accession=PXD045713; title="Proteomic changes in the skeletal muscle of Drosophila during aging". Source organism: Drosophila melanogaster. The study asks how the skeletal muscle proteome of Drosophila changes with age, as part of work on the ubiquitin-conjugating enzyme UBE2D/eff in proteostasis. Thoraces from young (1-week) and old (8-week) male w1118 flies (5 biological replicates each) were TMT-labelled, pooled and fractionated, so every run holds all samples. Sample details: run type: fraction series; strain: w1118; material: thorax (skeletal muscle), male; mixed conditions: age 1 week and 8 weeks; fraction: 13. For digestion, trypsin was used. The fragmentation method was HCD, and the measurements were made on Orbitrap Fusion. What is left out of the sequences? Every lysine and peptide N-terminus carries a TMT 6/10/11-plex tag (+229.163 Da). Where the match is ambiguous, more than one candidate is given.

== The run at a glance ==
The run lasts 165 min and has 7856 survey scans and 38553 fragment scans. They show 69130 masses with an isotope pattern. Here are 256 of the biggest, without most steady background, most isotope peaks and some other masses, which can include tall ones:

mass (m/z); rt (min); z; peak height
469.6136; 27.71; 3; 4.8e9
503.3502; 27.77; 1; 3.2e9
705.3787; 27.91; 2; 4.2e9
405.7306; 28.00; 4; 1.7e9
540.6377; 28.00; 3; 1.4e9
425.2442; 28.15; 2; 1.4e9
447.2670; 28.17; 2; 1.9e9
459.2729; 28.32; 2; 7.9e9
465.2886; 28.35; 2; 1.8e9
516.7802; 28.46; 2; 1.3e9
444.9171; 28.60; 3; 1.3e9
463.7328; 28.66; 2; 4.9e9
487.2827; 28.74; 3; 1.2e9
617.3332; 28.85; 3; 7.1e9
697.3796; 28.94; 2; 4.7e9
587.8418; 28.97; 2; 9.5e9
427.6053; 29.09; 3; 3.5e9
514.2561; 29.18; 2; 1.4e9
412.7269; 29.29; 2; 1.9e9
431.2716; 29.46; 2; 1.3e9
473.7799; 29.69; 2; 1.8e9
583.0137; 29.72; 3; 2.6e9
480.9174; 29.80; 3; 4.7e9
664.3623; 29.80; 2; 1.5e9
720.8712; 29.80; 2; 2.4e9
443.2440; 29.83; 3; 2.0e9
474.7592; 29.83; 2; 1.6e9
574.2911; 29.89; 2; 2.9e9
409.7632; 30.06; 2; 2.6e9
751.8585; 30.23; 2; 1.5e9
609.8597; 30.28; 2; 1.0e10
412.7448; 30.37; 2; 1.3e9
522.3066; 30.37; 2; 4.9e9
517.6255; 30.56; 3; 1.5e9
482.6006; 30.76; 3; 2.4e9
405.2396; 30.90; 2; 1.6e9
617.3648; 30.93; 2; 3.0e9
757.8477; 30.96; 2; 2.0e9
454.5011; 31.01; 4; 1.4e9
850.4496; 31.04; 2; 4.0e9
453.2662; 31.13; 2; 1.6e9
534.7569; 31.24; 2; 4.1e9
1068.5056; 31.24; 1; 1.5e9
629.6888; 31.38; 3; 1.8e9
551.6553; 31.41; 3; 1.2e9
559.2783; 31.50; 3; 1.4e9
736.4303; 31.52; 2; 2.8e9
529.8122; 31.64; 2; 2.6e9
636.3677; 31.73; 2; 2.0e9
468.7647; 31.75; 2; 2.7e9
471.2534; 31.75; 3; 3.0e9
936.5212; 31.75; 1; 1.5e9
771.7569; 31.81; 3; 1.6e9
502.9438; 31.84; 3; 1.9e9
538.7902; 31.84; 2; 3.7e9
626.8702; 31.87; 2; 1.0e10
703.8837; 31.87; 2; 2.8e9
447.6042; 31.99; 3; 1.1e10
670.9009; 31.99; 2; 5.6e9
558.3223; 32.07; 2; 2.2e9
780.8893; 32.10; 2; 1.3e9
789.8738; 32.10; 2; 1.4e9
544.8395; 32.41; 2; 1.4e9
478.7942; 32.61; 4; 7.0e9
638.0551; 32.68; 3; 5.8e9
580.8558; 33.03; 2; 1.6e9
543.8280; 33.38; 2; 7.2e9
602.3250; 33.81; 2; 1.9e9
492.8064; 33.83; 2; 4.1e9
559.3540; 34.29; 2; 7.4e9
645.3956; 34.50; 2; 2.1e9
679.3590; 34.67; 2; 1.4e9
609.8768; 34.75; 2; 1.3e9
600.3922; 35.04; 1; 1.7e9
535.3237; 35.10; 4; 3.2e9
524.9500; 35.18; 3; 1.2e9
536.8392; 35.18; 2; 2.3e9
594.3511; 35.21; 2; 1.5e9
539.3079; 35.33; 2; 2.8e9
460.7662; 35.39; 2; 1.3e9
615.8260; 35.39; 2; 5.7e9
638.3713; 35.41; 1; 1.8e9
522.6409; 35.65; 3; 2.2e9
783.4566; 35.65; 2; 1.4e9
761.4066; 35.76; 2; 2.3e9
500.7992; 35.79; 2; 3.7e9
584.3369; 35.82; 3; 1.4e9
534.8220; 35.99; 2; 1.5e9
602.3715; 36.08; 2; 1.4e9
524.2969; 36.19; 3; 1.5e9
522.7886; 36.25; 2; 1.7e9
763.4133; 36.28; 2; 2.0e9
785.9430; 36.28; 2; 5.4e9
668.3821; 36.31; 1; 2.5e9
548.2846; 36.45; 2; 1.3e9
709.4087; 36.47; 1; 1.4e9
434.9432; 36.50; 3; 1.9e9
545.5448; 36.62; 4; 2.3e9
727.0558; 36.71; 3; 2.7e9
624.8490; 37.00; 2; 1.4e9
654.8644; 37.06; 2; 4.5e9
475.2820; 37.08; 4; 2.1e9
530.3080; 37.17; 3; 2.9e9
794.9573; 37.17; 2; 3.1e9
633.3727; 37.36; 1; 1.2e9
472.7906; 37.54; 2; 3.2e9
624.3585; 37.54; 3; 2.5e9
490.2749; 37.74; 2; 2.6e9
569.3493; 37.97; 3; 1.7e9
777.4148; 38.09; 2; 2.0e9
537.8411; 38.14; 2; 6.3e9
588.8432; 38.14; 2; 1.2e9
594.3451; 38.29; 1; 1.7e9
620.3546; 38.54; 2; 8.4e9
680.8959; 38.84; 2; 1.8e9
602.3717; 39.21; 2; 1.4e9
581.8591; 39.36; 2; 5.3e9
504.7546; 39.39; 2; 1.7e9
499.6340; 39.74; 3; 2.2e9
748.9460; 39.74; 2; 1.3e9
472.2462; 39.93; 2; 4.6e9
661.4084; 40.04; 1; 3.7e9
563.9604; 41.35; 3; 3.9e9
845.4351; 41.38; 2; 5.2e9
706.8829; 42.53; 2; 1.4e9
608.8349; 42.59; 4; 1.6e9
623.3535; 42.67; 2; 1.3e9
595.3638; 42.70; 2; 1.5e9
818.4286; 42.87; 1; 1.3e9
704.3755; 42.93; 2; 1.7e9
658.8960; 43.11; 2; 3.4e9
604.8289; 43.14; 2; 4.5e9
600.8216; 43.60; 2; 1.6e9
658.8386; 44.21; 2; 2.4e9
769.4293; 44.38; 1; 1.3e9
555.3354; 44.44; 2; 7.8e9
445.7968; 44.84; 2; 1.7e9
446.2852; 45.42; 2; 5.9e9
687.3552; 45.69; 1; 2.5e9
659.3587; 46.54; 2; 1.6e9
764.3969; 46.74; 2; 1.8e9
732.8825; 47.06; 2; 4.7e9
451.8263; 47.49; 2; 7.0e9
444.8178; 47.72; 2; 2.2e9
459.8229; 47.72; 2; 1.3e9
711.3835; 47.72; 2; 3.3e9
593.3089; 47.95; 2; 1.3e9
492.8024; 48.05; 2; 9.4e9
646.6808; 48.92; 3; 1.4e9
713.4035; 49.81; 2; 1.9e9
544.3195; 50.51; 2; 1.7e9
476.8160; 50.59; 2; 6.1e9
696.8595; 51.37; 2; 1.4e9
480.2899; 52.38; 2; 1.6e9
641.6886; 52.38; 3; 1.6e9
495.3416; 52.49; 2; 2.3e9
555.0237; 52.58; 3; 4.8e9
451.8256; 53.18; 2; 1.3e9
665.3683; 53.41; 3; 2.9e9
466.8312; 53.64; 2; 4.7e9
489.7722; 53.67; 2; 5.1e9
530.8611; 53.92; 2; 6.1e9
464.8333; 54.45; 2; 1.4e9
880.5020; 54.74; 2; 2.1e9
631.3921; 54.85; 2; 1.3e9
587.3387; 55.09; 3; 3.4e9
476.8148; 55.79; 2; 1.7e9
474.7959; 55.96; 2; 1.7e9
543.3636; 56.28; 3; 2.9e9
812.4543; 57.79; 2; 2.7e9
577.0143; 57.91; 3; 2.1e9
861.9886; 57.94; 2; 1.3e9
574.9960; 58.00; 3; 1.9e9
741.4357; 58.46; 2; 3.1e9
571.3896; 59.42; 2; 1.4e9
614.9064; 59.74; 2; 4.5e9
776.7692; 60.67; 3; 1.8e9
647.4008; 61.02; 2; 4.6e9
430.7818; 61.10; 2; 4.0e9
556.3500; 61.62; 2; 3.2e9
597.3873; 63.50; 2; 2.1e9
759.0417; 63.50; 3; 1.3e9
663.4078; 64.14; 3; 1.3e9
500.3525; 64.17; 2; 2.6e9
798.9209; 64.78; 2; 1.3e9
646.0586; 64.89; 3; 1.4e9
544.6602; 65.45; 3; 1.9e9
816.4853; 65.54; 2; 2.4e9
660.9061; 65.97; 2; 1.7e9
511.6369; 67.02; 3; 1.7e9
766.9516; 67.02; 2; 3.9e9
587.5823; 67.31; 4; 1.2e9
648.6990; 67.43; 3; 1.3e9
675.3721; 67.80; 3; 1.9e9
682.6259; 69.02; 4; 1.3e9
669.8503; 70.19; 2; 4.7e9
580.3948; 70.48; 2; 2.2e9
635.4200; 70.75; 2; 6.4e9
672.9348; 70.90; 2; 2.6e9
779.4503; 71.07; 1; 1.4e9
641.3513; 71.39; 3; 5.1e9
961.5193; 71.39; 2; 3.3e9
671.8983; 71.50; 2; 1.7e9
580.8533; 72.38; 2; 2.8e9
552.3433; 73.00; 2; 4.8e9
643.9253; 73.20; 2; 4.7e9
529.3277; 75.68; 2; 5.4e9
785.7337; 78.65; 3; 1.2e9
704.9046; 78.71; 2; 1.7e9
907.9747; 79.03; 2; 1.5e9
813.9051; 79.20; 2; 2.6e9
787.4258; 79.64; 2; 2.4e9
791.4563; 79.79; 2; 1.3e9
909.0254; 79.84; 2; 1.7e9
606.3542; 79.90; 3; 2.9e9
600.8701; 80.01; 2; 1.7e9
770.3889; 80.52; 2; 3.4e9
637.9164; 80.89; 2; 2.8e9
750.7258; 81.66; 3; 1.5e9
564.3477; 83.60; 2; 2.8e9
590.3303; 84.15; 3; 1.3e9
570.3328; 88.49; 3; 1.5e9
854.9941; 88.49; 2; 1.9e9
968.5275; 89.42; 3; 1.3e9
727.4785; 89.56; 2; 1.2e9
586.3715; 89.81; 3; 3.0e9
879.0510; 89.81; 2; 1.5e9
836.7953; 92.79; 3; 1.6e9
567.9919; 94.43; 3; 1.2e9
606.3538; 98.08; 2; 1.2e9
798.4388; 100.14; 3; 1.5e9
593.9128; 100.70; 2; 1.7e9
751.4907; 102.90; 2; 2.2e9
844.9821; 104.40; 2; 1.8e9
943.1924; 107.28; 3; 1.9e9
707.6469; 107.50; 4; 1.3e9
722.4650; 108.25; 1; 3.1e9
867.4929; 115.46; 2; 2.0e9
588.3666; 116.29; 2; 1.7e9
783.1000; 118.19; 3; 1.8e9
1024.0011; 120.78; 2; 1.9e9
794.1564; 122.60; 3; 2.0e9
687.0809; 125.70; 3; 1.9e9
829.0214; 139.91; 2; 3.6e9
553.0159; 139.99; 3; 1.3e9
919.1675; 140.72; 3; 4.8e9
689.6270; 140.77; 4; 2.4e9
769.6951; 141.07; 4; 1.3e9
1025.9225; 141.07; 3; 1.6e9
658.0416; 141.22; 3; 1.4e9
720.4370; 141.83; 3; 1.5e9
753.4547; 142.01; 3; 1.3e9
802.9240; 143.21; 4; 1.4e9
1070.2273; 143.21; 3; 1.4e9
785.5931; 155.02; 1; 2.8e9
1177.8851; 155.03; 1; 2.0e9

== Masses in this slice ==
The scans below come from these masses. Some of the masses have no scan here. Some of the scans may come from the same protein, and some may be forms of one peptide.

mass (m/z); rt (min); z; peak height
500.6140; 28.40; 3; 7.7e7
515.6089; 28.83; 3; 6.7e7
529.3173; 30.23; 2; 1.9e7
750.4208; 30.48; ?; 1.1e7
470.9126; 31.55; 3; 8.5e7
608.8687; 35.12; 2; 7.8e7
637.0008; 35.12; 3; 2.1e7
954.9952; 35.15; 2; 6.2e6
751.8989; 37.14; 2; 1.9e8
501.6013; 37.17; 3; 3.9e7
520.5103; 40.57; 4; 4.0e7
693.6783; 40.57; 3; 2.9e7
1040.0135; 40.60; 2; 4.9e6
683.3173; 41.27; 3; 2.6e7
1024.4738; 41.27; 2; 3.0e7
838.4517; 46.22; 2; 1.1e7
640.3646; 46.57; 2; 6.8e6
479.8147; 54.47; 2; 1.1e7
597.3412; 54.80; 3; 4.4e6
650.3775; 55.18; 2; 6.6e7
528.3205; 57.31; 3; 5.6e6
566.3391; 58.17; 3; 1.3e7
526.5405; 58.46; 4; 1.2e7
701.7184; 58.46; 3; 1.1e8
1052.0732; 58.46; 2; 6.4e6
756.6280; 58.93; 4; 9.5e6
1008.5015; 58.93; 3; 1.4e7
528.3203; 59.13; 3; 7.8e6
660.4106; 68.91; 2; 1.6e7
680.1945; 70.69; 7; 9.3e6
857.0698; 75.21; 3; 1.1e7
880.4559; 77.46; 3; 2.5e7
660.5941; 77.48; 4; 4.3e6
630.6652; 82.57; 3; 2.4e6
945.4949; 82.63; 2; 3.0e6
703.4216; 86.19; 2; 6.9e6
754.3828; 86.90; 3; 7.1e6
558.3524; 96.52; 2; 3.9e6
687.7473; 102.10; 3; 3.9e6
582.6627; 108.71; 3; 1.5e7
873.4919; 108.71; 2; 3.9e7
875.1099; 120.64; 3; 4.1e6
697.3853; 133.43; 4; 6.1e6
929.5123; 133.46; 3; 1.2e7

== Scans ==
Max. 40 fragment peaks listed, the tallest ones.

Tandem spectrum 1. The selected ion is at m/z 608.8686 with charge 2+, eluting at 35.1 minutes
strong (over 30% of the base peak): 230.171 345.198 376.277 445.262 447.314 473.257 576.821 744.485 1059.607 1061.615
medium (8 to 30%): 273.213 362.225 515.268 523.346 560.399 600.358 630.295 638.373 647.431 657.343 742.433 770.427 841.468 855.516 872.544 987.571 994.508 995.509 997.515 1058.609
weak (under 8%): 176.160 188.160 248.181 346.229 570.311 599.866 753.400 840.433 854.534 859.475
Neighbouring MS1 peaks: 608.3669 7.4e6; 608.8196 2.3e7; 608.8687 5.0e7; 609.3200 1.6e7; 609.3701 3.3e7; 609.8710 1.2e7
Marked peaks: y1 376.277 | y2 447.314 | y3 560.399 | y4 647.431 | y5 744.485 | y6 872.544 | b1 345.198 | b2 473.257 | b3 570.311 | b4 657.343 | b5 770.427 | b6 841.468 | y6-H2O 854.534 | y6-NH3 855.516 | b5-NH3 753.400 | a2 445.262 | a5 742.433 | precursor-H2O^2 599.866 | precursor-NH3^2 600.358 | intact tag 230.171
Putative peptide: DQPSLAK (near certain, 99%)
Source protein: Zormin, isoform J (zormin, M9PBJ1)

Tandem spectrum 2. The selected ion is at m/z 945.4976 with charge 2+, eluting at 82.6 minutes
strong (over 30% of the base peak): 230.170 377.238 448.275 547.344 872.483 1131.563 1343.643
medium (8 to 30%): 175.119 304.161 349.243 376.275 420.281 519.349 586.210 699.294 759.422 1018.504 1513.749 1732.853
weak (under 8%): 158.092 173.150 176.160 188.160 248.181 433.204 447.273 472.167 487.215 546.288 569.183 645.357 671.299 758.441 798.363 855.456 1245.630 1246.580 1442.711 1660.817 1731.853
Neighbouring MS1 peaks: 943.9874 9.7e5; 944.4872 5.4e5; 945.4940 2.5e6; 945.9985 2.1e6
Marked peaks: y1 175.119 | y2 304.161 | y3 433.204 | y4 546.288 | y5 645.357 | y6 758.441 | y7 872.483 | y10 1131.563 | y11 1246.580 | y12 1343.643 | y13 1442.711 | y14 1513.749 | b1 377.238 | b2 448.275 | b3 547.344 | b5 759.422 | b8 1018.504 | b10 1245.630 | y1-NH3 158.092 | y7-NH3 855.456 | a1 349.243 | a2 420.281 | a3 519.349 | PDSGD internal 472.167 | PDSGDN internal 586.210 | intact tag 230.170
Putative peptide: FAVPDSGDNIVLEER (near certain, 99%)
Source protein: Protein son of sevenless (Sos, P26675)

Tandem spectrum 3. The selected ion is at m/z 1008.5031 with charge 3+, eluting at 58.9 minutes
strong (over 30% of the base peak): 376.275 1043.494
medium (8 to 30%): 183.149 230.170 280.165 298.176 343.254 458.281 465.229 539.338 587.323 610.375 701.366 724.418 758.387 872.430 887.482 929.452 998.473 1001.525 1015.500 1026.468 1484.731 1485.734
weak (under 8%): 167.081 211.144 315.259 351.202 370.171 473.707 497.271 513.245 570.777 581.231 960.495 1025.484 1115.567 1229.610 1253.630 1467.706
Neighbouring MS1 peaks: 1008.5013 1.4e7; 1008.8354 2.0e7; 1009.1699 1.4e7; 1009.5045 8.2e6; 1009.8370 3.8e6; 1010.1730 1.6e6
Marked peaks: y1 376.275 | y2 539.338 | y3 610.375 | y4 724.418 | y5 887.482 | y6 1001.525 | y7 1115.567 | y8 1229.610 | y11 1484.731 | b1 343.254 | b2 458.281 | b3 587.323 | b4 701.366 | b5 758.387 | b6 872.430 | b7 929.452 | b8 1043.494 | b10 1253.630 | y11-NH3 1467.706 | b8-H2O 1025.484 | b8-NH3 1026.468 | a1 315.259 | a8 1015.500 | PL-CO internal 183.149 | PL internal 211.144 | PLS-H2O internal 280.165 | PLS internal 298.176 | PSAN internal 370.171 | PLSAQ internal 497.271 | intact tag 230.170 | y11+i 1485.734
Putative peptide: IDENGNGNPLSAQPSANNNYNAYK (near certain, 99%)
Source protein: GH10642p (hebe, Q7K568)

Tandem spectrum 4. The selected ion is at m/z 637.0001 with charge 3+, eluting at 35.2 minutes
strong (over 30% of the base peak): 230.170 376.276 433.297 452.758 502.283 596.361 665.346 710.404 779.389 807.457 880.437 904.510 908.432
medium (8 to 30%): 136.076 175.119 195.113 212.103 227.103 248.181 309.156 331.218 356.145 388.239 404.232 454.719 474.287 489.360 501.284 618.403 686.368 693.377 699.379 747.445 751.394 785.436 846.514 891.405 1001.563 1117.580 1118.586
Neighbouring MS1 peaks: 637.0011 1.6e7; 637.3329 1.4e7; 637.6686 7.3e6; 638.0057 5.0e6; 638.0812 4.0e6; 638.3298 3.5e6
Marked peaks: y1 376.276 | y2 433.297 | y3 596.361 | y4 710.404 | y5 807.457 | y5^2 404.232 | y6 904.510 | y6^2 452.758 | y7 1001.563 | y7^2 501.284 | b1 331.218 | b2 388.239 | b3 502.283 | b4 665.346 | b5 779.389 | b6 908.432 | y4-NH3 693.377 | b6-NH3 891.405 | a3 474.287 | a5 751.394 | a6 880.437 | PP internal 195.113 | PN internal 212.103 | EP internal 227.103 | PPN internal 309.156 | Imm-Y 136.076 | intact tag 230.170
Putative peptide: TGNYNEPPPNYGK (near certain, 99%)
Source protein: RNA-binding protein cabeza (caz, Q27294)

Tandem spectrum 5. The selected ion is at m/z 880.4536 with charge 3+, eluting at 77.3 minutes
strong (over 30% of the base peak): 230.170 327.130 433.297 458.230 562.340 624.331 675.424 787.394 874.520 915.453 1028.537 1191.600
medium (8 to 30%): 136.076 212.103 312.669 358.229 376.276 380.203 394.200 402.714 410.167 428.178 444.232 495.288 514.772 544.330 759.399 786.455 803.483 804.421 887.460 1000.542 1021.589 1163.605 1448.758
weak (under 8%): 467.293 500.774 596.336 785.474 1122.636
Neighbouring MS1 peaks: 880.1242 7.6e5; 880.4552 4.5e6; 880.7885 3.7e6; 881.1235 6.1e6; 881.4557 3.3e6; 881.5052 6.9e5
Marked peaks: y1 376.276 | y2 433.297 | y3 562.340 | y4 675.424 | y5 803.483 | y6 874.520 | y7 1021.589 | y8 1122.636 | y11 1448.758 | b1 358.229 | b2 495.288 | b3 624.331 | b3^2 312.669 | b4 787.394 | b4^2 394.200 | b5 915.453 | b5^2 458.230 | b6 1028.537 | b6^2 514.772 | b7 1191.600 | y3-H2O 544.330 | y5-H2O 785.474 | y5-NH3 786.455 | a2 467.293 | a3 596.336 | a4 759.399 | a5 887.460 | a6 1000.542 | a7 1163.605 | PN internal 212.103 | PND internal 327.130 | PNDT internal 428.178 | Imm-Y 136.076 | intact tag 230.170
Putative peptide: QHEYQLYPNDTFAQLEGK (near certain, 99%)
Source protein: MIP13952p (CG31530-RA, D2NUL5)

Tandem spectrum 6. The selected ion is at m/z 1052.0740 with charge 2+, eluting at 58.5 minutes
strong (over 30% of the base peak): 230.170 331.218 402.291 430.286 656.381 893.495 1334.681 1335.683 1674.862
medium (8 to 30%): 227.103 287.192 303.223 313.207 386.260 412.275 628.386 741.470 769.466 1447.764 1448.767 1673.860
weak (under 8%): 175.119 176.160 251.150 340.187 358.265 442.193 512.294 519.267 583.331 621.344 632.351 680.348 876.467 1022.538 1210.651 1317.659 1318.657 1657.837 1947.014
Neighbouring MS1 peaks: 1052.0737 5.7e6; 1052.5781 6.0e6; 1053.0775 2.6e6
Marked peaks: y1 175.119 | y4 512.294 | y5 583.331 | y8 893.495 | y9 1022.538 | y12 1334.681 | y13 1447.764 | y15 1673.860 | b1 331.218 | b2 430.286 | b4 656.381 | b5 769.466 | b9 1210.651 | y6-NH3 680.348 | y8-NH3 876.467 | y12-NH3 1317.659 | b2-H2O 412.275 | a1 303.223 | a2 402.291 | a4 628.386 | a5 741.470 | PE internal 227.103 | HL internal 251.150 | PEL internal 340.187 | PNTE internal 442.193 | PVNAH internal 519.267 | PVNAHL internal 632.351 | intact tag 230.170 | y12-NH3+i 1318.657 | y12+i 1335.683 | y13+i 1448.767 | y15+i 1674.862
Putative peptide: TVPELPNTEPVNAHLSR (near certain, 99%)
Source protein: Zormin, isoform J (zormin, M9PBJ1)

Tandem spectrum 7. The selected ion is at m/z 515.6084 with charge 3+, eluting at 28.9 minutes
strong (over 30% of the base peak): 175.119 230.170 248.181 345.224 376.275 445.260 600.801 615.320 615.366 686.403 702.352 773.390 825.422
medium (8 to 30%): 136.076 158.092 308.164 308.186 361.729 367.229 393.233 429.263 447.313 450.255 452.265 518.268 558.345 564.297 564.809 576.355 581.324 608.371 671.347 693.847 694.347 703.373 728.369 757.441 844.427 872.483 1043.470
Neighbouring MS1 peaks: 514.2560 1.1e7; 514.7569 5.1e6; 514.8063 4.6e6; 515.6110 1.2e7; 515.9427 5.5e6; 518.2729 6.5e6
Marked peaks: y1 175.119 | y3 345.224 | y6 671.347 | y7 728.369 | y8 825.422 | b1 393.233 | b2 450.255 | b3 564.297 | b9^2 600.801 | y1-NH3 158.092 | b4-NH3 703.373 | Imm-Y 136.076 | intact tag 230.170
Putative peptide: YGNRPGPNDLGR (near certain, 99%)
Source protein: No-mechanoreceptor potential A long isoform (nompA, Q9BMD5)

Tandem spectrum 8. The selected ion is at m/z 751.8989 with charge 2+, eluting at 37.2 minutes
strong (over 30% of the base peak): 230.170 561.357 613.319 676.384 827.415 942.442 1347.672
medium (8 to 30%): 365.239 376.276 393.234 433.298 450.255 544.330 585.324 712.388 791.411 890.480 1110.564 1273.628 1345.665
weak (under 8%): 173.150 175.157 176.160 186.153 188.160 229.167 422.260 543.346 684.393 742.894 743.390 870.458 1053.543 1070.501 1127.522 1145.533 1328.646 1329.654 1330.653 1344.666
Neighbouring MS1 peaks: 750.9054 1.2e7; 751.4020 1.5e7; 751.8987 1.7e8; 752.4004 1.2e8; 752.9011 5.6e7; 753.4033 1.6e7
Marked peaks: y1 376.276 | y2 433.298 | y3 561.357 | y4 676.384 | y5 791.411 | y6 890.480 | y7 1053.543 | y8 1110.564 | b1 393.234 | b2 450.255 | b3 613.319 | b4 712.388 | b5 827.415 | b6 942.442 | b7 1070.501 | b8 1127.522 | y3-H2O 543.346 | y3-NH3 544.330 | a1 365.239 | a2 422.260 | a3 585.324 | a4 684.393 | precursor-H2O^2 742.894 | precursor-NH3^2 743.390 | intact tag 230.170
Putative peptide: YGYVDDQGK (near certain, 99%)
Source protein: Cuticular protein 97Eb (Cpr97Eb, Q9VB81)

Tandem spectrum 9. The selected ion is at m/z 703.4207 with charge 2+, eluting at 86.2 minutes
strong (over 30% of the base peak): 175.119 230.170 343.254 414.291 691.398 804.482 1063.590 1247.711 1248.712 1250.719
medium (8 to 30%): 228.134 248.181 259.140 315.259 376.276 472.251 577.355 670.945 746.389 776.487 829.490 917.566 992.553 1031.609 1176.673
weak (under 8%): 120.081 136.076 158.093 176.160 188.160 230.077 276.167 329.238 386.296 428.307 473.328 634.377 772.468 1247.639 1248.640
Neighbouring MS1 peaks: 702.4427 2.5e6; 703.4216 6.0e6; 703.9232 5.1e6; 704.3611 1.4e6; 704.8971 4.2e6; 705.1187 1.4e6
Marked peaks: y1 175.119 | y2 276.167 | y7 772.468 | y8 829.490 | y9 992.553 | y10 1063.590 | b1 343.254 | b2 414.291 | b3 577.355 | b4 634.377 | b5 691.398 | b6 804.482 | b7 917.566 | b8 1031.609 | y1-NH3 158.093 | y2-NH3 259.140 | y4-NH3 472.251 | a1 315.259 | a2 386.296 | a6 776.487 | LN internal 228.134 | Imm-Y 136.076 | intact tag 230.170
Putative peptide: LAYGGLLNVTR (near certain, 99%)
Source protein: LD07988p (Dmel\CG8578, Q9VXN3)

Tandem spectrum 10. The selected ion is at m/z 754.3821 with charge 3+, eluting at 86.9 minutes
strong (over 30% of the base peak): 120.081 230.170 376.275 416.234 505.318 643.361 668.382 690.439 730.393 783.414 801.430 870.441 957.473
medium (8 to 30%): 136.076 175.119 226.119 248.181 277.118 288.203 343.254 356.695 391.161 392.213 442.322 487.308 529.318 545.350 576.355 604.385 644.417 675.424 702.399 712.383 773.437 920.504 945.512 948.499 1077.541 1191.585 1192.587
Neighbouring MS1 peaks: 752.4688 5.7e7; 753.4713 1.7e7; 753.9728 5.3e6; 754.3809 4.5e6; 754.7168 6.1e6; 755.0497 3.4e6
Marked peaks: y1 376.275 | y2 505.318 | y3 668.382 | y4 783.414 | y5 870.441 | y6 957.473 | b2 416.234 | b3 529.318 | b4 643.361 | b5 730.393 | b6 801.430 | b7 948.499 | b8 1077.541 | b9 1191.585 | y2-H2O 487.308 | b5-H2O 712.383 | a5 702.399 | a6 773.437 | a7 920.504 | FE internal 277.118 | FEN internal 391.161 | Imm-F 120.081 | Imm-Y 136.076 | intact tag 230.170 | b9+i 1192.587
Putative peptide: ADINSAFENLSSDYEK (near certain, 99%)
Source protein: Rootletin, isoform D (Root, Q9VCD1)

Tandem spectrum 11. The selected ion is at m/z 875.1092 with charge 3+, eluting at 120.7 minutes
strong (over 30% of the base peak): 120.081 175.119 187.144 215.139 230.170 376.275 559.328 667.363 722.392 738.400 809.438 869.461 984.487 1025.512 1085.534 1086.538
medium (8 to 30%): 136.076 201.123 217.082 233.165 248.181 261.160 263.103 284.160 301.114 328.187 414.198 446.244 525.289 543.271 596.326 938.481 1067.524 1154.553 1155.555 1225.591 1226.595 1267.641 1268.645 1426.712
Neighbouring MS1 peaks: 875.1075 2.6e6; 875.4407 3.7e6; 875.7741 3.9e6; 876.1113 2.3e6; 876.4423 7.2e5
Marked peaks: y1 175.119 | y5 525.289 | y6 596.326 | y7 667.363 | y8 738.400 | y9 809.438 | y10 938.481 | y11 1025.512 | y12 1154.553 | y13 1225.591 | b2 446.244 | b3 559.328 | b4 722.392 | b5 869.461 | b6 984.487 | b7 1085.534 | b7-H2O 1067.524 | b9-H2O 1267.641 | TI-CO internal 187.144 | SL internal 201.123 | TI internal 215.139 | DT internal 217.082 | FD internal 263.103 | Imm-F 120.081 | Imm-Y 136.076 | intact tag 230.170 | b7+i 1086.538 | y12+i 1155.555 | y13+i 1226.595 | b9-H2O+i 1268.645
Putative peptide: ESLYFDTISLAESEAAAAAAAHR (near certain, 99%)
Source protein: Anoctamin (CG10353-RD, D3PFF9)

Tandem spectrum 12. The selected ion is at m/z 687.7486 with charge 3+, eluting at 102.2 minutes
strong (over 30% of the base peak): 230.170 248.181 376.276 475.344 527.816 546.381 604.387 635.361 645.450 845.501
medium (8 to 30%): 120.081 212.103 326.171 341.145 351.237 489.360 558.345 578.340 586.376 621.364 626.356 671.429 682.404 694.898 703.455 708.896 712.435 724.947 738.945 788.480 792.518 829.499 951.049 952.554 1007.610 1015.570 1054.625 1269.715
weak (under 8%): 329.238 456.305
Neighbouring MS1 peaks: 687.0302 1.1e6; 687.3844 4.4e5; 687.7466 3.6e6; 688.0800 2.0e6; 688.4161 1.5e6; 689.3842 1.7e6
Marked peaks: y1 376.276 | y2 489.360 | y3 546.381 | y4 645.450 | y5 792.518 | y7 1007.610 | b7 1054.625 | b7^2 527.816 | b8^2 578.340 | b9 1269.715 | b9^2 635.361 | b10^2 708.896 | b4-NH3 712.435 | b9-H2O^2 626.356 | PLD internal 326.171 | Imm-F 120.081 | intact tag 230.170
Putative peptide: FRPVPLDTNFVGIK (near certain, 99%)
Source protein: Obelus (obe, Q9VF56)

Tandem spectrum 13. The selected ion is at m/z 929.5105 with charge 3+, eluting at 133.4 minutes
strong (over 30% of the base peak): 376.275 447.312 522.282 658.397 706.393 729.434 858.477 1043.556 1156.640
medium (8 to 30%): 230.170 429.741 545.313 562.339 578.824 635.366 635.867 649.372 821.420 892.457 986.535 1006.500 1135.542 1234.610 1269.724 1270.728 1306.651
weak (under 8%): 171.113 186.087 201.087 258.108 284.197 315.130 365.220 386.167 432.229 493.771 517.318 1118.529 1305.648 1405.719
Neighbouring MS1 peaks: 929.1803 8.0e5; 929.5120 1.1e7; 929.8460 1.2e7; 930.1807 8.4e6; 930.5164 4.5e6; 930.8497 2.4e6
Marked peaks: y1 376.275 | y2 447.312 | y3 562.339 | y4 649.372 | y5 706.393 | y6 821.420 | y7 892.457 | y8 1006.500 | y9 1135.542 | y10 1234.610 | y11 1305.648 | b2 432.229 | b3 545.313 | b4 658.397 | b5 729.434 | b6 858.477 | b7 986.535 | b8 1043.556 | b9 1156.640 | b10 1269.724 | a3 517.318 | GL internal 171.113 | QG internal 186.087 | AE internal 201.087 | EQ internal 258.108 | GLL internal 284.197 | EQG internal 315.130 | AEQG internal 386.167 | intact tag 230.170 | b10+i 1270.728 | y11+i 1306.651
Putative peptide: DSLIAEQGLLIVAVENADGSDAK (near certain, 99%)
Source protein: LD07988p (Dmel\CG8578, Q9VXN3)

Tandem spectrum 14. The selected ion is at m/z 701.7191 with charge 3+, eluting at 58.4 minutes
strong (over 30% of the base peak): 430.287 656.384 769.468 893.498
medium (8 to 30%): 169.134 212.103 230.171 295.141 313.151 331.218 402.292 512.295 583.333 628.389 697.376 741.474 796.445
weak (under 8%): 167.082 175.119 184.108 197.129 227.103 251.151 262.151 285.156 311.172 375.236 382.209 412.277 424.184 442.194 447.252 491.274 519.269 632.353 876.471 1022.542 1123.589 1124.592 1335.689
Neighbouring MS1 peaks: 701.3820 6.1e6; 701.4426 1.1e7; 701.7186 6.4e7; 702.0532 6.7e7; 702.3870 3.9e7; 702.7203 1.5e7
Same neutral mass as scan 6, at another charge and at about the same time. The peaks in common include scan 6's b2, b4, b5, y1, y4, y5, y8 and y9.
Marked peaks: y1 175.119 | y2 262.151 | y3 375.236 | y4 512.295 | y5 583.333 | y6 697.376 | y7 796.445 | y8 893.498 | y8^2 447.252 | y9 1022.542 | y10 1123.589 | b1 331.218 | b2 430.287 | b4 656.384 | b5 769.468 | y8-NH3 876.471 | b2-H2O 412.277 | a2 402.292 | a4 628.389 | a5 741.474 | VP-CO internal 169.134 | PN-CO internal 184.108 | VP internal 197.129 | PN internal 212.103 | PE internal 227.103 | HL internal 251.151 | VNA internal 285.156 | PNT-H2O internal 295.141 | PVN internal 311.172 | PNT internal 313.151 | PVNA internal 382.209 | PNTE internal 442.194 | PVNAH internal 519.269 | PVNAHL internal 632.353 | intact tag 230.171 | y10+i 1124.592
Putative peptide: TVPELPNTEPVNAHLSR (near certain, 99%)
Source protein: Zormin, isoform J (zormin, M9PBJ1)

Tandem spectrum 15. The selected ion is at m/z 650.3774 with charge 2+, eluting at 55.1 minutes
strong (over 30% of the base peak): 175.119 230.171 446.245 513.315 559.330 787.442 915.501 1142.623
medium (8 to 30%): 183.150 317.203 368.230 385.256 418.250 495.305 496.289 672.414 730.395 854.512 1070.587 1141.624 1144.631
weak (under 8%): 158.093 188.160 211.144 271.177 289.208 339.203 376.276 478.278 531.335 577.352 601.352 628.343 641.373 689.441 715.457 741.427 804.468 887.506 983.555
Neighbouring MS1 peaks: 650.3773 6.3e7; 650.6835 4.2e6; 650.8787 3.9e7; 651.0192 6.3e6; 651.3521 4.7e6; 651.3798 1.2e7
Marked peaks: y1 175.119 | y3 385.256 | y4 513.315 | y5 628.343 | y6 741.427 | y7 854.512 | y8 983.555 | b1 317.203 | b2 446.245 | b3 559.330 | b4 672.414 | b5 787.442 | b6 915.501 | y1-NH3 158.093 | y2-NH3 271.177 | y3-NH3 368.230 | y4-H2O 495.305 | y4-NH3 496.289 | a1 289.208 | a2 418.250 | a3 531.335 | a6 887.506 | precursor-H2O^2 641.373 | PL-CO internal 183.150 | PL internal 211.144 | QPL internal 339.203 | intact tag 230.171
Putative peptide: SELLDQPLR (near certain, 99%)
Source protein: Phosphoribosylformylglycinamidine synthase (Pfas, P35421)

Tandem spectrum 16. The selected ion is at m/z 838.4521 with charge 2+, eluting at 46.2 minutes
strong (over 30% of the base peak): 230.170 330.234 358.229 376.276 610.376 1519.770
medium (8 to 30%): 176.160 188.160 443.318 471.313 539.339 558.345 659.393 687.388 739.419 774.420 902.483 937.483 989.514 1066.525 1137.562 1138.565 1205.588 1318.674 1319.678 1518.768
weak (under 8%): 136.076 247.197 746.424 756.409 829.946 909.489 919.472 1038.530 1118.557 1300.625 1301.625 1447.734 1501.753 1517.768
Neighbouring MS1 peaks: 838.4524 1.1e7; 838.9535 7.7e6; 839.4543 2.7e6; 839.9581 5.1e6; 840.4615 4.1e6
Marked peaks: y1 376.276 | y2 539.339 | y3 610.376 | y4 739.419 | y5 902.483 | y6 989.514 | y7 1118.557 | y8 1205.588 | y9 1318.674 | b1 358.229 | b2 471.313 | b3 558.345 | b4 687.388 | b5 774.420 | b6 937.483 | b7 1066.525 | b8 1137.562 | b9 1300.625 | b5-H2O 756.409 | b6-H2O 919.472 | a1 330.234 | a2 443.318 | a4 659.393 | a5 746.424 | a6 909.489 | a7 1038.530 | precursor-NH3^2 829.946 | Imm-Y 136.076 | intact tag 230.170 | b8+i 1138.565 | b9+i 1301.625 | y9+i 1319.678
Putative peptide: QISESYEAYK (near certain, 99%)
Source protein: LD15494p (Dmel\CG6321, Q9VTD9)

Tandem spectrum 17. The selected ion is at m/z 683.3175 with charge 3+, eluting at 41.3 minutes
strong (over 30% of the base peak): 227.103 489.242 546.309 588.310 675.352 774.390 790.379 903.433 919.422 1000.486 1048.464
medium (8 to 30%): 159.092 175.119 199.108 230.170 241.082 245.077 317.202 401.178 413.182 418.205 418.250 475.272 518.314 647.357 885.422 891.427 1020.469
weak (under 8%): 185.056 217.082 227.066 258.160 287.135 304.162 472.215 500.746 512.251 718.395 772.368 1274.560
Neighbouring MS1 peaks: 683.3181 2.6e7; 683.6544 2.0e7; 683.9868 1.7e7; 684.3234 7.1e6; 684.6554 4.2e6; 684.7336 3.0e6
Marked peaks: y1 175.119 | y2 304.162 | y3 418.205 | y4 489.242 | y5 588.310 | y6 774.390 | y7 903.433 | y8 1000.486 | y8^2 500.746 | b1 317.202 | b2 418.250 | b3 475.272 | b4 546.309 | b5 675.352 | b6 790.379 | b7 919.422 | b8 1048.464 | b10 1274.560 | y2-NH3 287.135 | y3-NH3 401.178 | y4-NH3 472.215 | y7-H2O 885.422 | b6-H2O 772.368 | a4 518.314 | a5 647.357 | a7 891.427 | a8 1020.469 | EP-CO internal 199.108 | ED-CO internal 217.082 | ED-H2O internal 227.066 | EP internal 227.103 | ED internal 245.077 | PEW internal 413.182 | PEWV internal 512.251 | Imm-W 159.092 | intact tag 230.170
Putative peptide: STGAEDEEPEWVANER (near certain, 99%)
Source protein: Reticulocalbin-3 (scf, Q9W0H8)

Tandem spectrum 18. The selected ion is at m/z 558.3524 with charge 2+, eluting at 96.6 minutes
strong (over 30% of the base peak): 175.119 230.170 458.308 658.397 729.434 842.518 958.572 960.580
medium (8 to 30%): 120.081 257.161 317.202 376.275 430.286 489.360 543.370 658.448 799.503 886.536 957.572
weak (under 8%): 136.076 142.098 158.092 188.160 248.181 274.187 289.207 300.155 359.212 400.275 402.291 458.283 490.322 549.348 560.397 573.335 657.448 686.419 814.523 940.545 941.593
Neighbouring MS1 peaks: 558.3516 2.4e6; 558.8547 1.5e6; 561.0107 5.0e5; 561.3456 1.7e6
Marked peaks: y1 175.119 | y2 274.187 | y4 458.308 | y5 573.335 | y6 686.419 | y7 799.503 | b1 317.202 | b2 430.286 | b3 543.370 | b4 658.397 | b5 729.434 | b6 842.518 | b7 941.593 | y1-NH3 158.092 | y2-NH3 257.161 | a1 289.207 | a2 402.291 | a6 814.523 | precursor-H2O^2 549.348 | LDA internal 300.155 | intact tag 230.170
Putative peptide: SLLDALVR (near certain, 99%)
Source protein: HEAT repeat-containing protein 6 (EG:34F3.4, O77435)

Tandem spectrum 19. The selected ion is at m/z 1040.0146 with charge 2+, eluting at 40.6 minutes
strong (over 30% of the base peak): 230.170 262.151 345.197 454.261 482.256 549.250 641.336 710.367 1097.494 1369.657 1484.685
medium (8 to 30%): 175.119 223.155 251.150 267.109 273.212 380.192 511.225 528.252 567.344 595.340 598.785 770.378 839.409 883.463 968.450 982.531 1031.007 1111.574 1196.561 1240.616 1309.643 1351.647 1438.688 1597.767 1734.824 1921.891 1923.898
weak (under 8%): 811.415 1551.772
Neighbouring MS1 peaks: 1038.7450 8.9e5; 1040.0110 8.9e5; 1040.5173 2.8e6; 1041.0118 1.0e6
Marked peaks: y1 175.119 | y2 262.151 | y4 528.252 | y5 641.336 | y6 770.378 | y7 883.463 | y8 982.531 | y9 1111.574 | y10 1240.616 | y11 1369.657 | y12 1484.685 | y13 1597.767 | y14 1734.824 | b1 345.197 | b2 482.256 | b3 595.340 | b4 710.367 | b5 839.409 | b6 968.450 | b7 1097.494 | b7^2 549.250 | b8 1196.561 | b8^2 598.785 | b9 1309.643 | b10 1438.688 | b11 1551.772 | y4-NH3 511.225 | y11-H2O 1351.647 | a2 454.261 | a3 567.344 | a5 811.415 | precursor-H2O^2 1031.007 | HI-CO internal 223.155 | HI internal 251.150 | HE internal 267.109 | ELH internal 380.192 | intact tag 230.170
Putative peptide: DHIDEEEVIELHESR (near certain, 99%)
Source protein: Jabba, isoform C (Jabba, B7YZK5)

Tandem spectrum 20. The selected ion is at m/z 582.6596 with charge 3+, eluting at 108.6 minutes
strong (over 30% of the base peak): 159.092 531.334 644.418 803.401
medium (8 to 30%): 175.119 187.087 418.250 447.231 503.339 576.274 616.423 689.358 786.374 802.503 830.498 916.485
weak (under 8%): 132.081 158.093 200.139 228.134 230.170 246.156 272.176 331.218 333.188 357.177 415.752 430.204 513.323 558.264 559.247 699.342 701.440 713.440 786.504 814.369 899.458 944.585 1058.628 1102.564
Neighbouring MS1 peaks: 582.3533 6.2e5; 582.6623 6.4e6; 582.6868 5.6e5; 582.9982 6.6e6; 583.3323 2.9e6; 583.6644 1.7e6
Marked peaks: y1 175.119 | y2 246.156 | y3 333.188 | y4 447.231 | y5 576.274 | y6 689.358 | y7 803.401 | y8 916.485 | y9 1102.564 | b1 331.218 | b2 418.250 | b3 531.334 | b4 644.418 | b5 830.498 | y1-NH3 158.093 | y4-NH3 430.204 | y5-H2O 558.264 | y5-NH3 559.247 | y7-NH3 786.374 | y8-NH3 899.458 | b3-H2O 513.323 | a3 503.339 | a4 616.423 | a5 802.503 | IN-CO internal 200.139 | IN internal 228.134 | NLE internal 357.177 | Imm-W 159.092 | intact tag 230.170
Putative peptide: TSLLWINLENSAR (very likely, 90%)
Source protein: Phosphoribosylformylglycinamidine synthase (Pfas, P35421)

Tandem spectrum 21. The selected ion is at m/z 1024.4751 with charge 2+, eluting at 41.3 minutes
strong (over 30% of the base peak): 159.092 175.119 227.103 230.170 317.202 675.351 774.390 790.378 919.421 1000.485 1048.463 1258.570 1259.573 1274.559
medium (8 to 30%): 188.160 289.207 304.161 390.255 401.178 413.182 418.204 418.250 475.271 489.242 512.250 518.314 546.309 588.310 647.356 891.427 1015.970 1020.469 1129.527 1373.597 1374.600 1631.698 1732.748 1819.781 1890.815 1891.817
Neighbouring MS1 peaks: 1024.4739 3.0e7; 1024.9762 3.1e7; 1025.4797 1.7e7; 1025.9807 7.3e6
The same neutral mass as scan 17, at another charge and at about the same time. Recurring here: scan 17's b10, y1, y2, y3, y4, y5, y6 and y8.
Marked peaks: y1 175.119 | y2 304.161 | y3 418.204 | y4 489.242 | y5 588.310 | y6 774.390 | y8 1000.485 | y9 1129.527 | y10 1258.570 | y11 1373.597 | b1 317.202 | b2 418.250 | b3 475.271 | b4 546.309 | b5 675.351 | b6 790.378 | b7 919.421 | b8 1048.463 | b10 1274.559 | y3-NH3 401.178 | a1 289.207 | a2 390.255 | a4 518.314 | a5 647.356 | a7 891.427 | a8 1020.469 | precursor-NH3^2 1015.970 | EP internal 227.103 | PEW internal 413.182 | PEWV internal 512.250 | Imm-W 159.092 | intact tag 230.170 | y10+i 1259.573 | y11+i 1374.600
Putative peptide: STGAEDEEPEWVANER (near certain, 99%)
Source protein: Reticulocalbin-3 (scf, Q9W0H8)

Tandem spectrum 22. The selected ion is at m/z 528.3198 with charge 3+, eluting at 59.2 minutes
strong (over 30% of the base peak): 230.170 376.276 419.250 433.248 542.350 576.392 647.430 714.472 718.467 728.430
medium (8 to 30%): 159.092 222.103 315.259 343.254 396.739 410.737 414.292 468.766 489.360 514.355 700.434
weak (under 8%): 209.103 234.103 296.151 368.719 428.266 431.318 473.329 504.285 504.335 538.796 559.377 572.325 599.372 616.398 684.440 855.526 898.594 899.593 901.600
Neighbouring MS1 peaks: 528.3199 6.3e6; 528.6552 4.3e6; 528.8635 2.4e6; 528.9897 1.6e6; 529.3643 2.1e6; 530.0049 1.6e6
Marked peaks: y1 376.276 | y2 489.360 | y3 576.392 | y4 647.430 | y5 718.467 | y6 855.526 | y6^2 428.266 | b1 343.254 | b2 414.292 | b3 542.350 | b4 728.430 | b5^2 433.248 | b6^2 468.766 | b7^2 504.285 | b8-H2O^2 538.796 | a1 315.259 | a3 514.355 | a4 700.434 | HA internal 209.103 | Imm-W 159.092 | intact tag 230.170
Putative peptide: LAQWHAASLK (toss-up, 55%); LAQWHAASIK (toss-up, 40%)
Leucine and isoleucine cannot be told apart here.
Source protein: RE03989p (Dmel\CG6830, Q9VGJ8)

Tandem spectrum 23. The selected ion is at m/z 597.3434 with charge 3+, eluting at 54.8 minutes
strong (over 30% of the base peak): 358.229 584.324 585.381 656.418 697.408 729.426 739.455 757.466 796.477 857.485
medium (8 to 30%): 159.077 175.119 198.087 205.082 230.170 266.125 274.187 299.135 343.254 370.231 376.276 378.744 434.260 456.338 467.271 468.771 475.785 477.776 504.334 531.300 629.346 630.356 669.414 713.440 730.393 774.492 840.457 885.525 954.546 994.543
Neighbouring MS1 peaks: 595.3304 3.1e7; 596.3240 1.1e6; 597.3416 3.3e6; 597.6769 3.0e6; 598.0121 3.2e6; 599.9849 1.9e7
Marked peaks: y1 175.119 | y2 274.187 | y5 630.356 | y6 729.426 | y7 857.485 | y8 994.543 | b1 358.229 | b3 584.324 | b4 697.408 | b5 796.477 | b6^2 467.271 | b7^2 531.300 | y7-NH3 840.457 | a4 669.414 | intact tag 230.170
Putative peptide: QPELVHQVVQEVR (near certain, 99%)
Source protein: LD05576p (Dus4, Q9VJ06)

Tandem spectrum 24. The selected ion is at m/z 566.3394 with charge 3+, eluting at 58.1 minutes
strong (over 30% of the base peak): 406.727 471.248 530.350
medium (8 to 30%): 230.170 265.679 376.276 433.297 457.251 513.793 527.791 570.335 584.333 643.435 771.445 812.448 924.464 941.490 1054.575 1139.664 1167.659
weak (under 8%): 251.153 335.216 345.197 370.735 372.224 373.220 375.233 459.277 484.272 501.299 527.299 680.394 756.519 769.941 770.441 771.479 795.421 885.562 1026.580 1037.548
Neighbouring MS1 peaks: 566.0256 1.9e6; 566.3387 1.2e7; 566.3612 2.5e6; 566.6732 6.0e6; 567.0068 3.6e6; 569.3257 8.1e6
Marked peaks: y1 376.276 | y2 433.297 | y3 530.350 | y3^2 265.679 | y4 643.435 | y5 756.519 | y6 885.562 | b1 345.197 | b2 501.299 | b2^2 251.153 | b5 812.448 | b5^2 406.727 | b6 941.490 | b6^2 471.248 | b7 1054.575 | b7^2 527.791 | b8 1167.659 | b8^2 584.333 | b2-NH3 484.272 | b4-NH3 680.394 | b5-NH3 795.421 | b6-NH3 924.464 | b7-NH3 1037.548 | a7 1026.580 | a8 1139.664 | intact tag 230.170
Putative peptide: DRPVDELLPGK (near certain, 99%)
Source protein: Multifunctional protein r (r, P05990)

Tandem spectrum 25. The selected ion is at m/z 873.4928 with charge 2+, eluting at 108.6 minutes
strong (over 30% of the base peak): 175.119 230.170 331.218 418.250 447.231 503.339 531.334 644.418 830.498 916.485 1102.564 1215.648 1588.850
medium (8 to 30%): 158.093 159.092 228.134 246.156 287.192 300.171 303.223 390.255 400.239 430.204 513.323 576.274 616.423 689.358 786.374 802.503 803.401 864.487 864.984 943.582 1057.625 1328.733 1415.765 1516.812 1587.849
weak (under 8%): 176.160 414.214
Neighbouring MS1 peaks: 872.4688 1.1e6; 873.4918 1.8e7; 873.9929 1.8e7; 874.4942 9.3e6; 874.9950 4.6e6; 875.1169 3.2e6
The same neutral mass as scan 20, in a different charge state and at about the same time. Shared peaks include scan 20's y1, y2, y4, y5, y6, y7, y8 and y9.
Marked peaks: y1 175.119 | y2 246.156 | y4 447.231 | y5 576.274 | y6 689.358 | y7 803.401 | y8 916.485 | y9 1102.564 | y10 1215.648 | y11 1328.733 | y12 1415.765 | b1 331.218 | b2 418.250 | b3 531.334 | b4 644.418 | b5 830.498 | b6 943.582 | b7 1057.625 | y1-NH3 158.093 | y4-NH3 430.204 | y7-NH3 786.374 | b2-H2O 400.239 | b3-H2O 513.323 | a1 303.223 | a2 390.255 | a3 503.339 | a4 616.423 | a5 802.503 | precursor-H2O^2 864.487 | precursor-NH3^2 864.984 | IN internal 228.134 | LW internal 300.171 | WIN internal 414.214 | Imm-W 159.092 | intact tag 230.170
Putative peptide: TSLLWINLENSAR (near certain, 99%)
Source protein: Phosphoribosylformylglycinamidine synthase (Pfas, P35421)

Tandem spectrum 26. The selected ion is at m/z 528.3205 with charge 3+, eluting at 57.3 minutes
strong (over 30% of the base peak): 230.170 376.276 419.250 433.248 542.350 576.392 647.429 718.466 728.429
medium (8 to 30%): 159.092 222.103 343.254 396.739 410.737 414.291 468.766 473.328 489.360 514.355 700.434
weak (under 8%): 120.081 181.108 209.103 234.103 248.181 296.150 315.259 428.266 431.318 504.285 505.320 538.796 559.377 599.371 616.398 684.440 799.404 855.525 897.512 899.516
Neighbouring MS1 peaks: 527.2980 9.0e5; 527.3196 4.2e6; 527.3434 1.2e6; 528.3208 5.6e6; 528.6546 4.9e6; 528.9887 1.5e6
Marked peaks: y1 376.276 | y2 489.360 | y3 576.392 | y4 647.429 | y5 718.466 | y6 855.525 | y6^2 428.266 | b1 343.254 | b2 414.291 | b3 542.350 | b4 728.429 | b5^2 433.248 | b6^2 468.766 | b7^2 504.285 | b8-H2O^2 538.796 | a1 315.259 | a3 514.355 | a4 700.434 | HA-CO internal 181.108 | HA internal 209.103 | Imm-W 159.092 | intact tag 230.170
Putative peptide: LAQWHAASLK (toss-up, 55%); LAQWHAASIK (toss-up, 40%)
Leucine and isoleucine cannot be told apart here.
Source protein: RE03989p (Dmel\CG6830, Q9VGJ8)

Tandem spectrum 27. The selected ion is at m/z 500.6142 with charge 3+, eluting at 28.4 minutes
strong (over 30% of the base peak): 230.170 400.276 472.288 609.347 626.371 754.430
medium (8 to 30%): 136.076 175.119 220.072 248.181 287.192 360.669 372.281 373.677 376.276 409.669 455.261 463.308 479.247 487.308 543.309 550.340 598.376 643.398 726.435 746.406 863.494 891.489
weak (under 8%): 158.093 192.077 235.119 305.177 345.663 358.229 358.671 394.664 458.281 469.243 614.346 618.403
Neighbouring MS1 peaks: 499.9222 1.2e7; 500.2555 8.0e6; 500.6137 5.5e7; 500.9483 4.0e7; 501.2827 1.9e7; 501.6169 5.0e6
Marked peaks: y1 175.119 | y4 472.288 | y5 609.347 | y5^2 305.177 | y6 746.406 | b1 287.192 | b2 400.276 | b4 626.371 | b5 754.430 | b6 891.489 | y1-NH3 158.093 | y4-NH3 455.261 | a2 372.281 | a4 598.376 | a5 726.435 | a6 863.494 | HP internal 235.119 | intact tag 230.170
Putative peptide: GLPEQHHPSLR (near certain, 99%)
Source protein: Cuticular protein 97Eb (Cpr97Eb, Q9VB81)

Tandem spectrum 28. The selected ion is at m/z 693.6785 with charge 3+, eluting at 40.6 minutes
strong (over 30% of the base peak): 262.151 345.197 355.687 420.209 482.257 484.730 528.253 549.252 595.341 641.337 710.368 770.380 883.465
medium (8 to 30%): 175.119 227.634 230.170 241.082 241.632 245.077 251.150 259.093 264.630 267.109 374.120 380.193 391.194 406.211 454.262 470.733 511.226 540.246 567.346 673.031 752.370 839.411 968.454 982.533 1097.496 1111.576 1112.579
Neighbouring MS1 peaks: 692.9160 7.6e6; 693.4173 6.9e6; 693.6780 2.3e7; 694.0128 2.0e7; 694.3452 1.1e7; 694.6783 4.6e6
The same neutral mass as scan 19, at another charge and at about the same time. Shared peaks include that scan's y1, y2, y4, y5, y6, y7, y8 and y9.
Marked peaks: y1 175.119 | y2 262.151 | y3 391.194 | y4 528.253 | y4^2 264.630 | y5 641.337 | y6 770.380 | y7 883.465 | y8 982.533 | y9 1111.576 | b1 345.197 | b2 482.257 | b2^2 241.632 | b3 595.341 | b4 710.368 | b4^2 355.687 | b5 839.411 | b5^2 420.209 | b6 968.454 | b6^2 484.730 | b7 1097.496 | b7^2 549.252 | y4-NH3 511.226 | y6-H2O 752.370 | b7-H2O^2 540.246 | a2 454.262 | a3 567.346 | EE-H2O internal 241.082 | DE internal 245.077 | HI internal 251.150 | EE internal 259.093 | HE internal 267.109 | DEE internal 374.120 | ELH internal 380.193 | intact tag 230.170 | y9+i 1112.579
Putative peptide: DHIDEEEVIELHESR (near certain, 99%)
Source protein: Jabba, isoform C (Jabba, B7YZK5)

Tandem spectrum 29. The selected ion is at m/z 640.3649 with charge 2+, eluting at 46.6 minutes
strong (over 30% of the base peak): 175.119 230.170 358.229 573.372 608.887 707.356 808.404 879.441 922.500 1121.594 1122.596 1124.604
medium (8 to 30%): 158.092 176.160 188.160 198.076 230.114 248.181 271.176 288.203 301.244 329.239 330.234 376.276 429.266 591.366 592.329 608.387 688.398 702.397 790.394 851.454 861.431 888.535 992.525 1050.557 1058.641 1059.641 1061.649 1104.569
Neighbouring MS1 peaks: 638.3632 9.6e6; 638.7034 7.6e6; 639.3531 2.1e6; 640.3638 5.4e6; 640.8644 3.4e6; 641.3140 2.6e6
Marked peaks: y1 175.119 | y2 288.203 | y5 573.372 | y6 688.398 | y8 922.500 | b1 358.229 | b2 429.266 | b3 592.329 | b4 707.356 | b5 808.404 | b6 879.441 | b7 992.525 | y1-NH3 158.092 | y2-NH3 271.176 | b5-H2O 790.394 | b6-H2O 861.431 | a1 330.234 | intact tag 230.170
Putative peptide: QAYDTAILR (near certain, 99%)
Source protein: Probable 2-oxoadipate dehydrogenase complex component E1 homolog (Oadh, Q9VA02)

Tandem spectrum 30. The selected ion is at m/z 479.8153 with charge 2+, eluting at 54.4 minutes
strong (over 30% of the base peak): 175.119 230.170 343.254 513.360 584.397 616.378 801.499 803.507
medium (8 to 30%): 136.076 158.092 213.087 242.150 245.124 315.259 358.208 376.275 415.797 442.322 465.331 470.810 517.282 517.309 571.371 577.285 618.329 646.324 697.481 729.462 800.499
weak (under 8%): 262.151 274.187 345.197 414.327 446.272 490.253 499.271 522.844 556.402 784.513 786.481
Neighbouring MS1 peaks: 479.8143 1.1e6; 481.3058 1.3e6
Marked peaks: y1 175.119 | y2 262.151 | y4 446.272 | y5 517.309 | y6 616.378 | b1 343.254 | b2 442.322 | b3 513.360 | b4 584.397 | b5 697.481 | b6 784.513 | y1-NH3 158.092 | y2-NH3 245.124 | y3-NH3 358.208 | a1 315.259 | a2 414.327 | a4 556.402 | precursor-H2O^2 470.810 | VAA internal 242.150 | intact tag 230.170
Putative peptide: LVAALSR (near certain, 99%)
Source protein: Transmembrane protein 186 (Tmem186, Q059A4)

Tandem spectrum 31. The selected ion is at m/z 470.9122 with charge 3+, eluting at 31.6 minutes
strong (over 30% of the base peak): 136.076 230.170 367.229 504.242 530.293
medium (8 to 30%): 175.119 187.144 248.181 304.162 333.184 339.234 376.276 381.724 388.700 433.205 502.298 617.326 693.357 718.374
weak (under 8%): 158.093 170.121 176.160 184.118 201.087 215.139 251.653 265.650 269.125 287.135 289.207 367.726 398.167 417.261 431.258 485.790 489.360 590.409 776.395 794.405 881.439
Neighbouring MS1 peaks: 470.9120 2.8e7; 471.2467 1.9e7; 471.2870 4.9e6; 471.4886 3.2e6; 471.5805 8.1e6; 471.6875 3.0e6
Marked peaks: y1 175.119 | y2 304.162 | y3 433.205 | y4 504.242 | y5 617.326 | y6 718.374 | y7 881.439 | b1 367.229 | b1^2 184.118 | b2 530.293 | b2^2 265.650 | b3 693.357 | b4 794.405 | y1-NH3 158.093 | y2-NH3 287.135 | b4-H2O 776.395 | b4-H2O^2 388.700 | a1 339.234 | a2 502.298 | TL-CO internal 187.144 | AE internal 201.087 | TL internal 215.139 | Imm-Y 136.076 | intact tag 230.170
Putative peptide: HYYTLAEER (near certain, 99%)
Source protein: Probable 2-oxoadipate dehydrogenase complex component E1 homolog (Oadh, Q9VA02)

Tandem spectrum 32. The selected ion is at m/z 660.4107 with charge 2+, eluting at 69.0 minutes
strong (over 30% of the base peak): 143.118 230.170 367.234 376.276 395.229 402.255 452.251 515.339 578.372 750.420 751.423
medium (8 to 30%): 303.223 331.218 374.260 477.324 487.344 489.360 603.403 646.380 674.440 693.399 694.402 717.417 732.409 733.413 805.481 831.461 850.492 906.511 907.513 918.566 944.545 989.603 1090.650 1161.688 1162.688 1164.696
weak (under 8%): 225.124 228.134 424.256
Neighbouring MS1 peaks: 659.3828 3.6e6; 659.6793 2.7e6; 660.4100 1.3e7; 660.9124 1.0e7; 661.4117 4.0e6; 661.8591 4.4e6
Marked peaks: y1 376.276 | y2 489.360 | y3 603.403 | y4 674.440 | y5 805.481 | y6 918.566 | y7 989.603 | b1 331.218 | b2 402.255 | b3 515.339 | b4 646.380 | b5 717.417 | b6 831.461 | b7 944.545 | a1 303.223 | a2 374.260 | a3 487.344 | intact tag 230.170
Putative peptide: TALMANLK (near certain, 99%)
Source protein: a variant or close relative of RE03989p (Dmel\CG6830, Q9VGJ8)

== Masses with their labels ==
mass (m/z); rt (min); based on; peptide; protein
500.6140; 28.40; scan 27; GLPEQHHPSLR; Cpr97Eb
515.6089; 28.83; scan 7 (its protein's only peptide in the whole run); YGNRPGPNDLGR; nompA (rests on one peptide)
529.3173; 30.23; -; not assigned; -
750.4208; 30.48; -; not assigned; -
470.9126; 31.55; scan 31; HYYTLAEER; Oadh
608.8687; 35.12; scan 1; DQPSLAK; zormin
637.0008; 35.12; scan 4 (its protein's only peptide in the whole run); TGNYNEPPPNYGK; caz (rests on one peptide)
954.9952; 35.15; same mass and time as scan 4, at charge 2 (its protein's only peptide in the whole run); TGNYNEPPPNYGK; caz (rests on one peptide)
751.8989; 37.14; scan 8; YGYVDDQGK; Cpr97Eb
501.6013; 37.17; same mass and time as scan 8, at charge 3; YGYVDDQGK; Cpr97Eb
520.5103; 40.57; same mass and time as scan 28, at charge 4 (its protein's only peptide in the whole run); DHIDEEEVIELHESR; Jabba (rests on one peptide)
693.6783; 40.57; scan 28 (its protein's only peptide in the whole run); DHIDEEEVIELHESR; Jabba (rests on one peptide)
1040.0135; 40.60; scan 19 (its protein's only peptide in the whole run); DHIDEEEVIELHESR; Jabba (rests on one peptide)
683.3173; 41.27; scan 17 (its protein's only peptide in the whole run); STGAEDEEPEWVANER; scf (rests on one peptide)
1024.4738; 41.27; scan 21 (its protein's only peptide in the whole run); STGAEDEEPEWVANER; scf (rests on one peptide)
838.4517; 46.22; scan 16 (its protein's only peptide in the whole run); QISESYEAYK; LD15494p (Q9VTD9) (rests on one peptide)
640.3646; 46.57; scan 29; QAYDTAILR; Oadh
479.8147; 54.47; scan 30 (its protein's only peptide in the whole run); LVAALSR; Tmem186 (rests on one peptide)
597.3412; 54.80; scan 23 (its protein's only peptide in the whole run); QPELVHQVVQEVR; Dus4 (rests on one peptide)
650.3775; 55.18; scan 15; SELLDQPLR; Pfas
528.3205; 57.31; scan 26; LAQWHAASLK (I or L uncertain); RE03989p (Q9VGJ8)
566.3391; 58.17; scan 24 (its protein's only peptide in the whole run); DRPVDELLPGK; r (rests on one peptide)
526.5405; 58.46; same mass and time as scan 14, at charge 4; TVPELPNTEPVNAHLSR; zormin
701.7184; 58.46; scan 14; TVPELPNTEPVNAHLSR; zormin
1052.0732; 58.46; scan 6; TVPELPNTEPVNAHLSR; zormin
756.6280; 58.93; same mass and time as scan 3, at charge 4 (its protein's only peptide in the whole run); IDENGNGNPLSAQPSANNNYNAYK; hebe (rests on one peptide)
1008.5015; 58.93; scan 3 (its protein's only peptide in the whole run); IDENGNGNPLSAQPSANNNYNAYK; hebe (rests on one peptide)
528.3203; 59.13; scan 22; LAQWHAASLK (I or L uncertain); RE03989p (Q9VGJ8)
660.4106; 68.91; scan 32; TALMANLK; a variant or close relative of RE03989p (Q9VGJ8)
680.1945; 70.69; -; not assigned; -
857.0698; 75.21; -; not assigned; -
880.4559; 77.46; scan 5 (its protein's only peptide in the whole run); QHEYQLYPNDTFAQLEGK; MIP13952p (D2NUL5) (rests on one peptide)
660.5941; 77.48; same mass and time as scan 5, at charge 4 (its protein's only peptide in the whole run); QHEYQLYPNDTFAQLEGK; MIP13952p (D2NUL5) (rests on one peptide)
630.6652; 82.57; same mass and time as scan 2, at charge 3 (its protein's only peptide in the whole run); FAVPDSGDNIVLEER; Sos (rests on one peptide)
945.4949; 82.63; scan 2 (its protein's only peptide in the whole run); FAVPDSGDNIVLEER; Sos (rests on one peptide)
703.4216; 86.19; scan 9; LAYGGLLNVTR; LD07988p (Q9VXN3)
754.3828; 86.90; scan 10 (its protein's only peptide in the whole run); ADINSAFENLSSDYEK; Root (rests on one peptide)
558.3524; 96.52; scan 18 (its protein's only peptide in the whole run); SLLDALVR; EG:34F3.4 (rests on one peptide)
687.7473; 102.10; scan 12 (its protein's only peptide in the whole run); FRPVPLDTNFVGIK; obe (rests on one peptide)
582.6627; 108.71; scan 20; TSLLWINLENSAR; Pfas
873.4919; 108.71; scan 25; TSLLWINLENSAR; Pfas
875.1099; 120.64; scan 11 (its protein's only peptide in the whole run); ESLYFDTISLAESEAAAAAAAHR; Anoctamin (D3PFF9) (rests on one peptide)
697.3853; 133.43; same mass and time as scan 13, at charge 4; DSLIAEQGLLIVAVENADGSDAK; LD07988p (Q9VXN3)
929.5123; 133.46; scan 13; DSLIAEQGLLIVAVENADGSDAK; LD07988p (Q9VXN3)

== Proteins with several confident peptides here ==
- Scans 1, 6 and 14: 2 peptides of Zormin, isoform J (zormin, M9PBJ1). These scans cover residues 827-833 and 3542-3558 of its 3664 residues.
- Scans 8 and 27: 2 peptides of Cuticular protein 97Eb (Cpr97Eb, Q9VB81). These scans cover residues 70-78 and 208-218 of its 235 residues.
- Scans 9 and 13: 2 peptides of LD07988p (Dmel\CG8578, Q9VXN3). These scans cover residues 87-97 and 204-226 of its 396 residues.
- Scans 15, 20 and 25: 2 peptides of Phosphoribosylformylglycinamidine synthase (Pfas, P35421). These scans cover residues 859-871 and 1020-1028 of its 1354 residues.
- Scans 22, 26 and 32: 2 peptides of RE03989p (Dmel\CG6830, Q9VGJ8) or of its close relatives.
- Scans 29 and 31: 2 peptides of Probable 2-oxoadipate dehydrogenase complex component E1 homolog (Oadh, Q9VA02). These scans cover residues 813-821 and 825-833 of its 919 residues.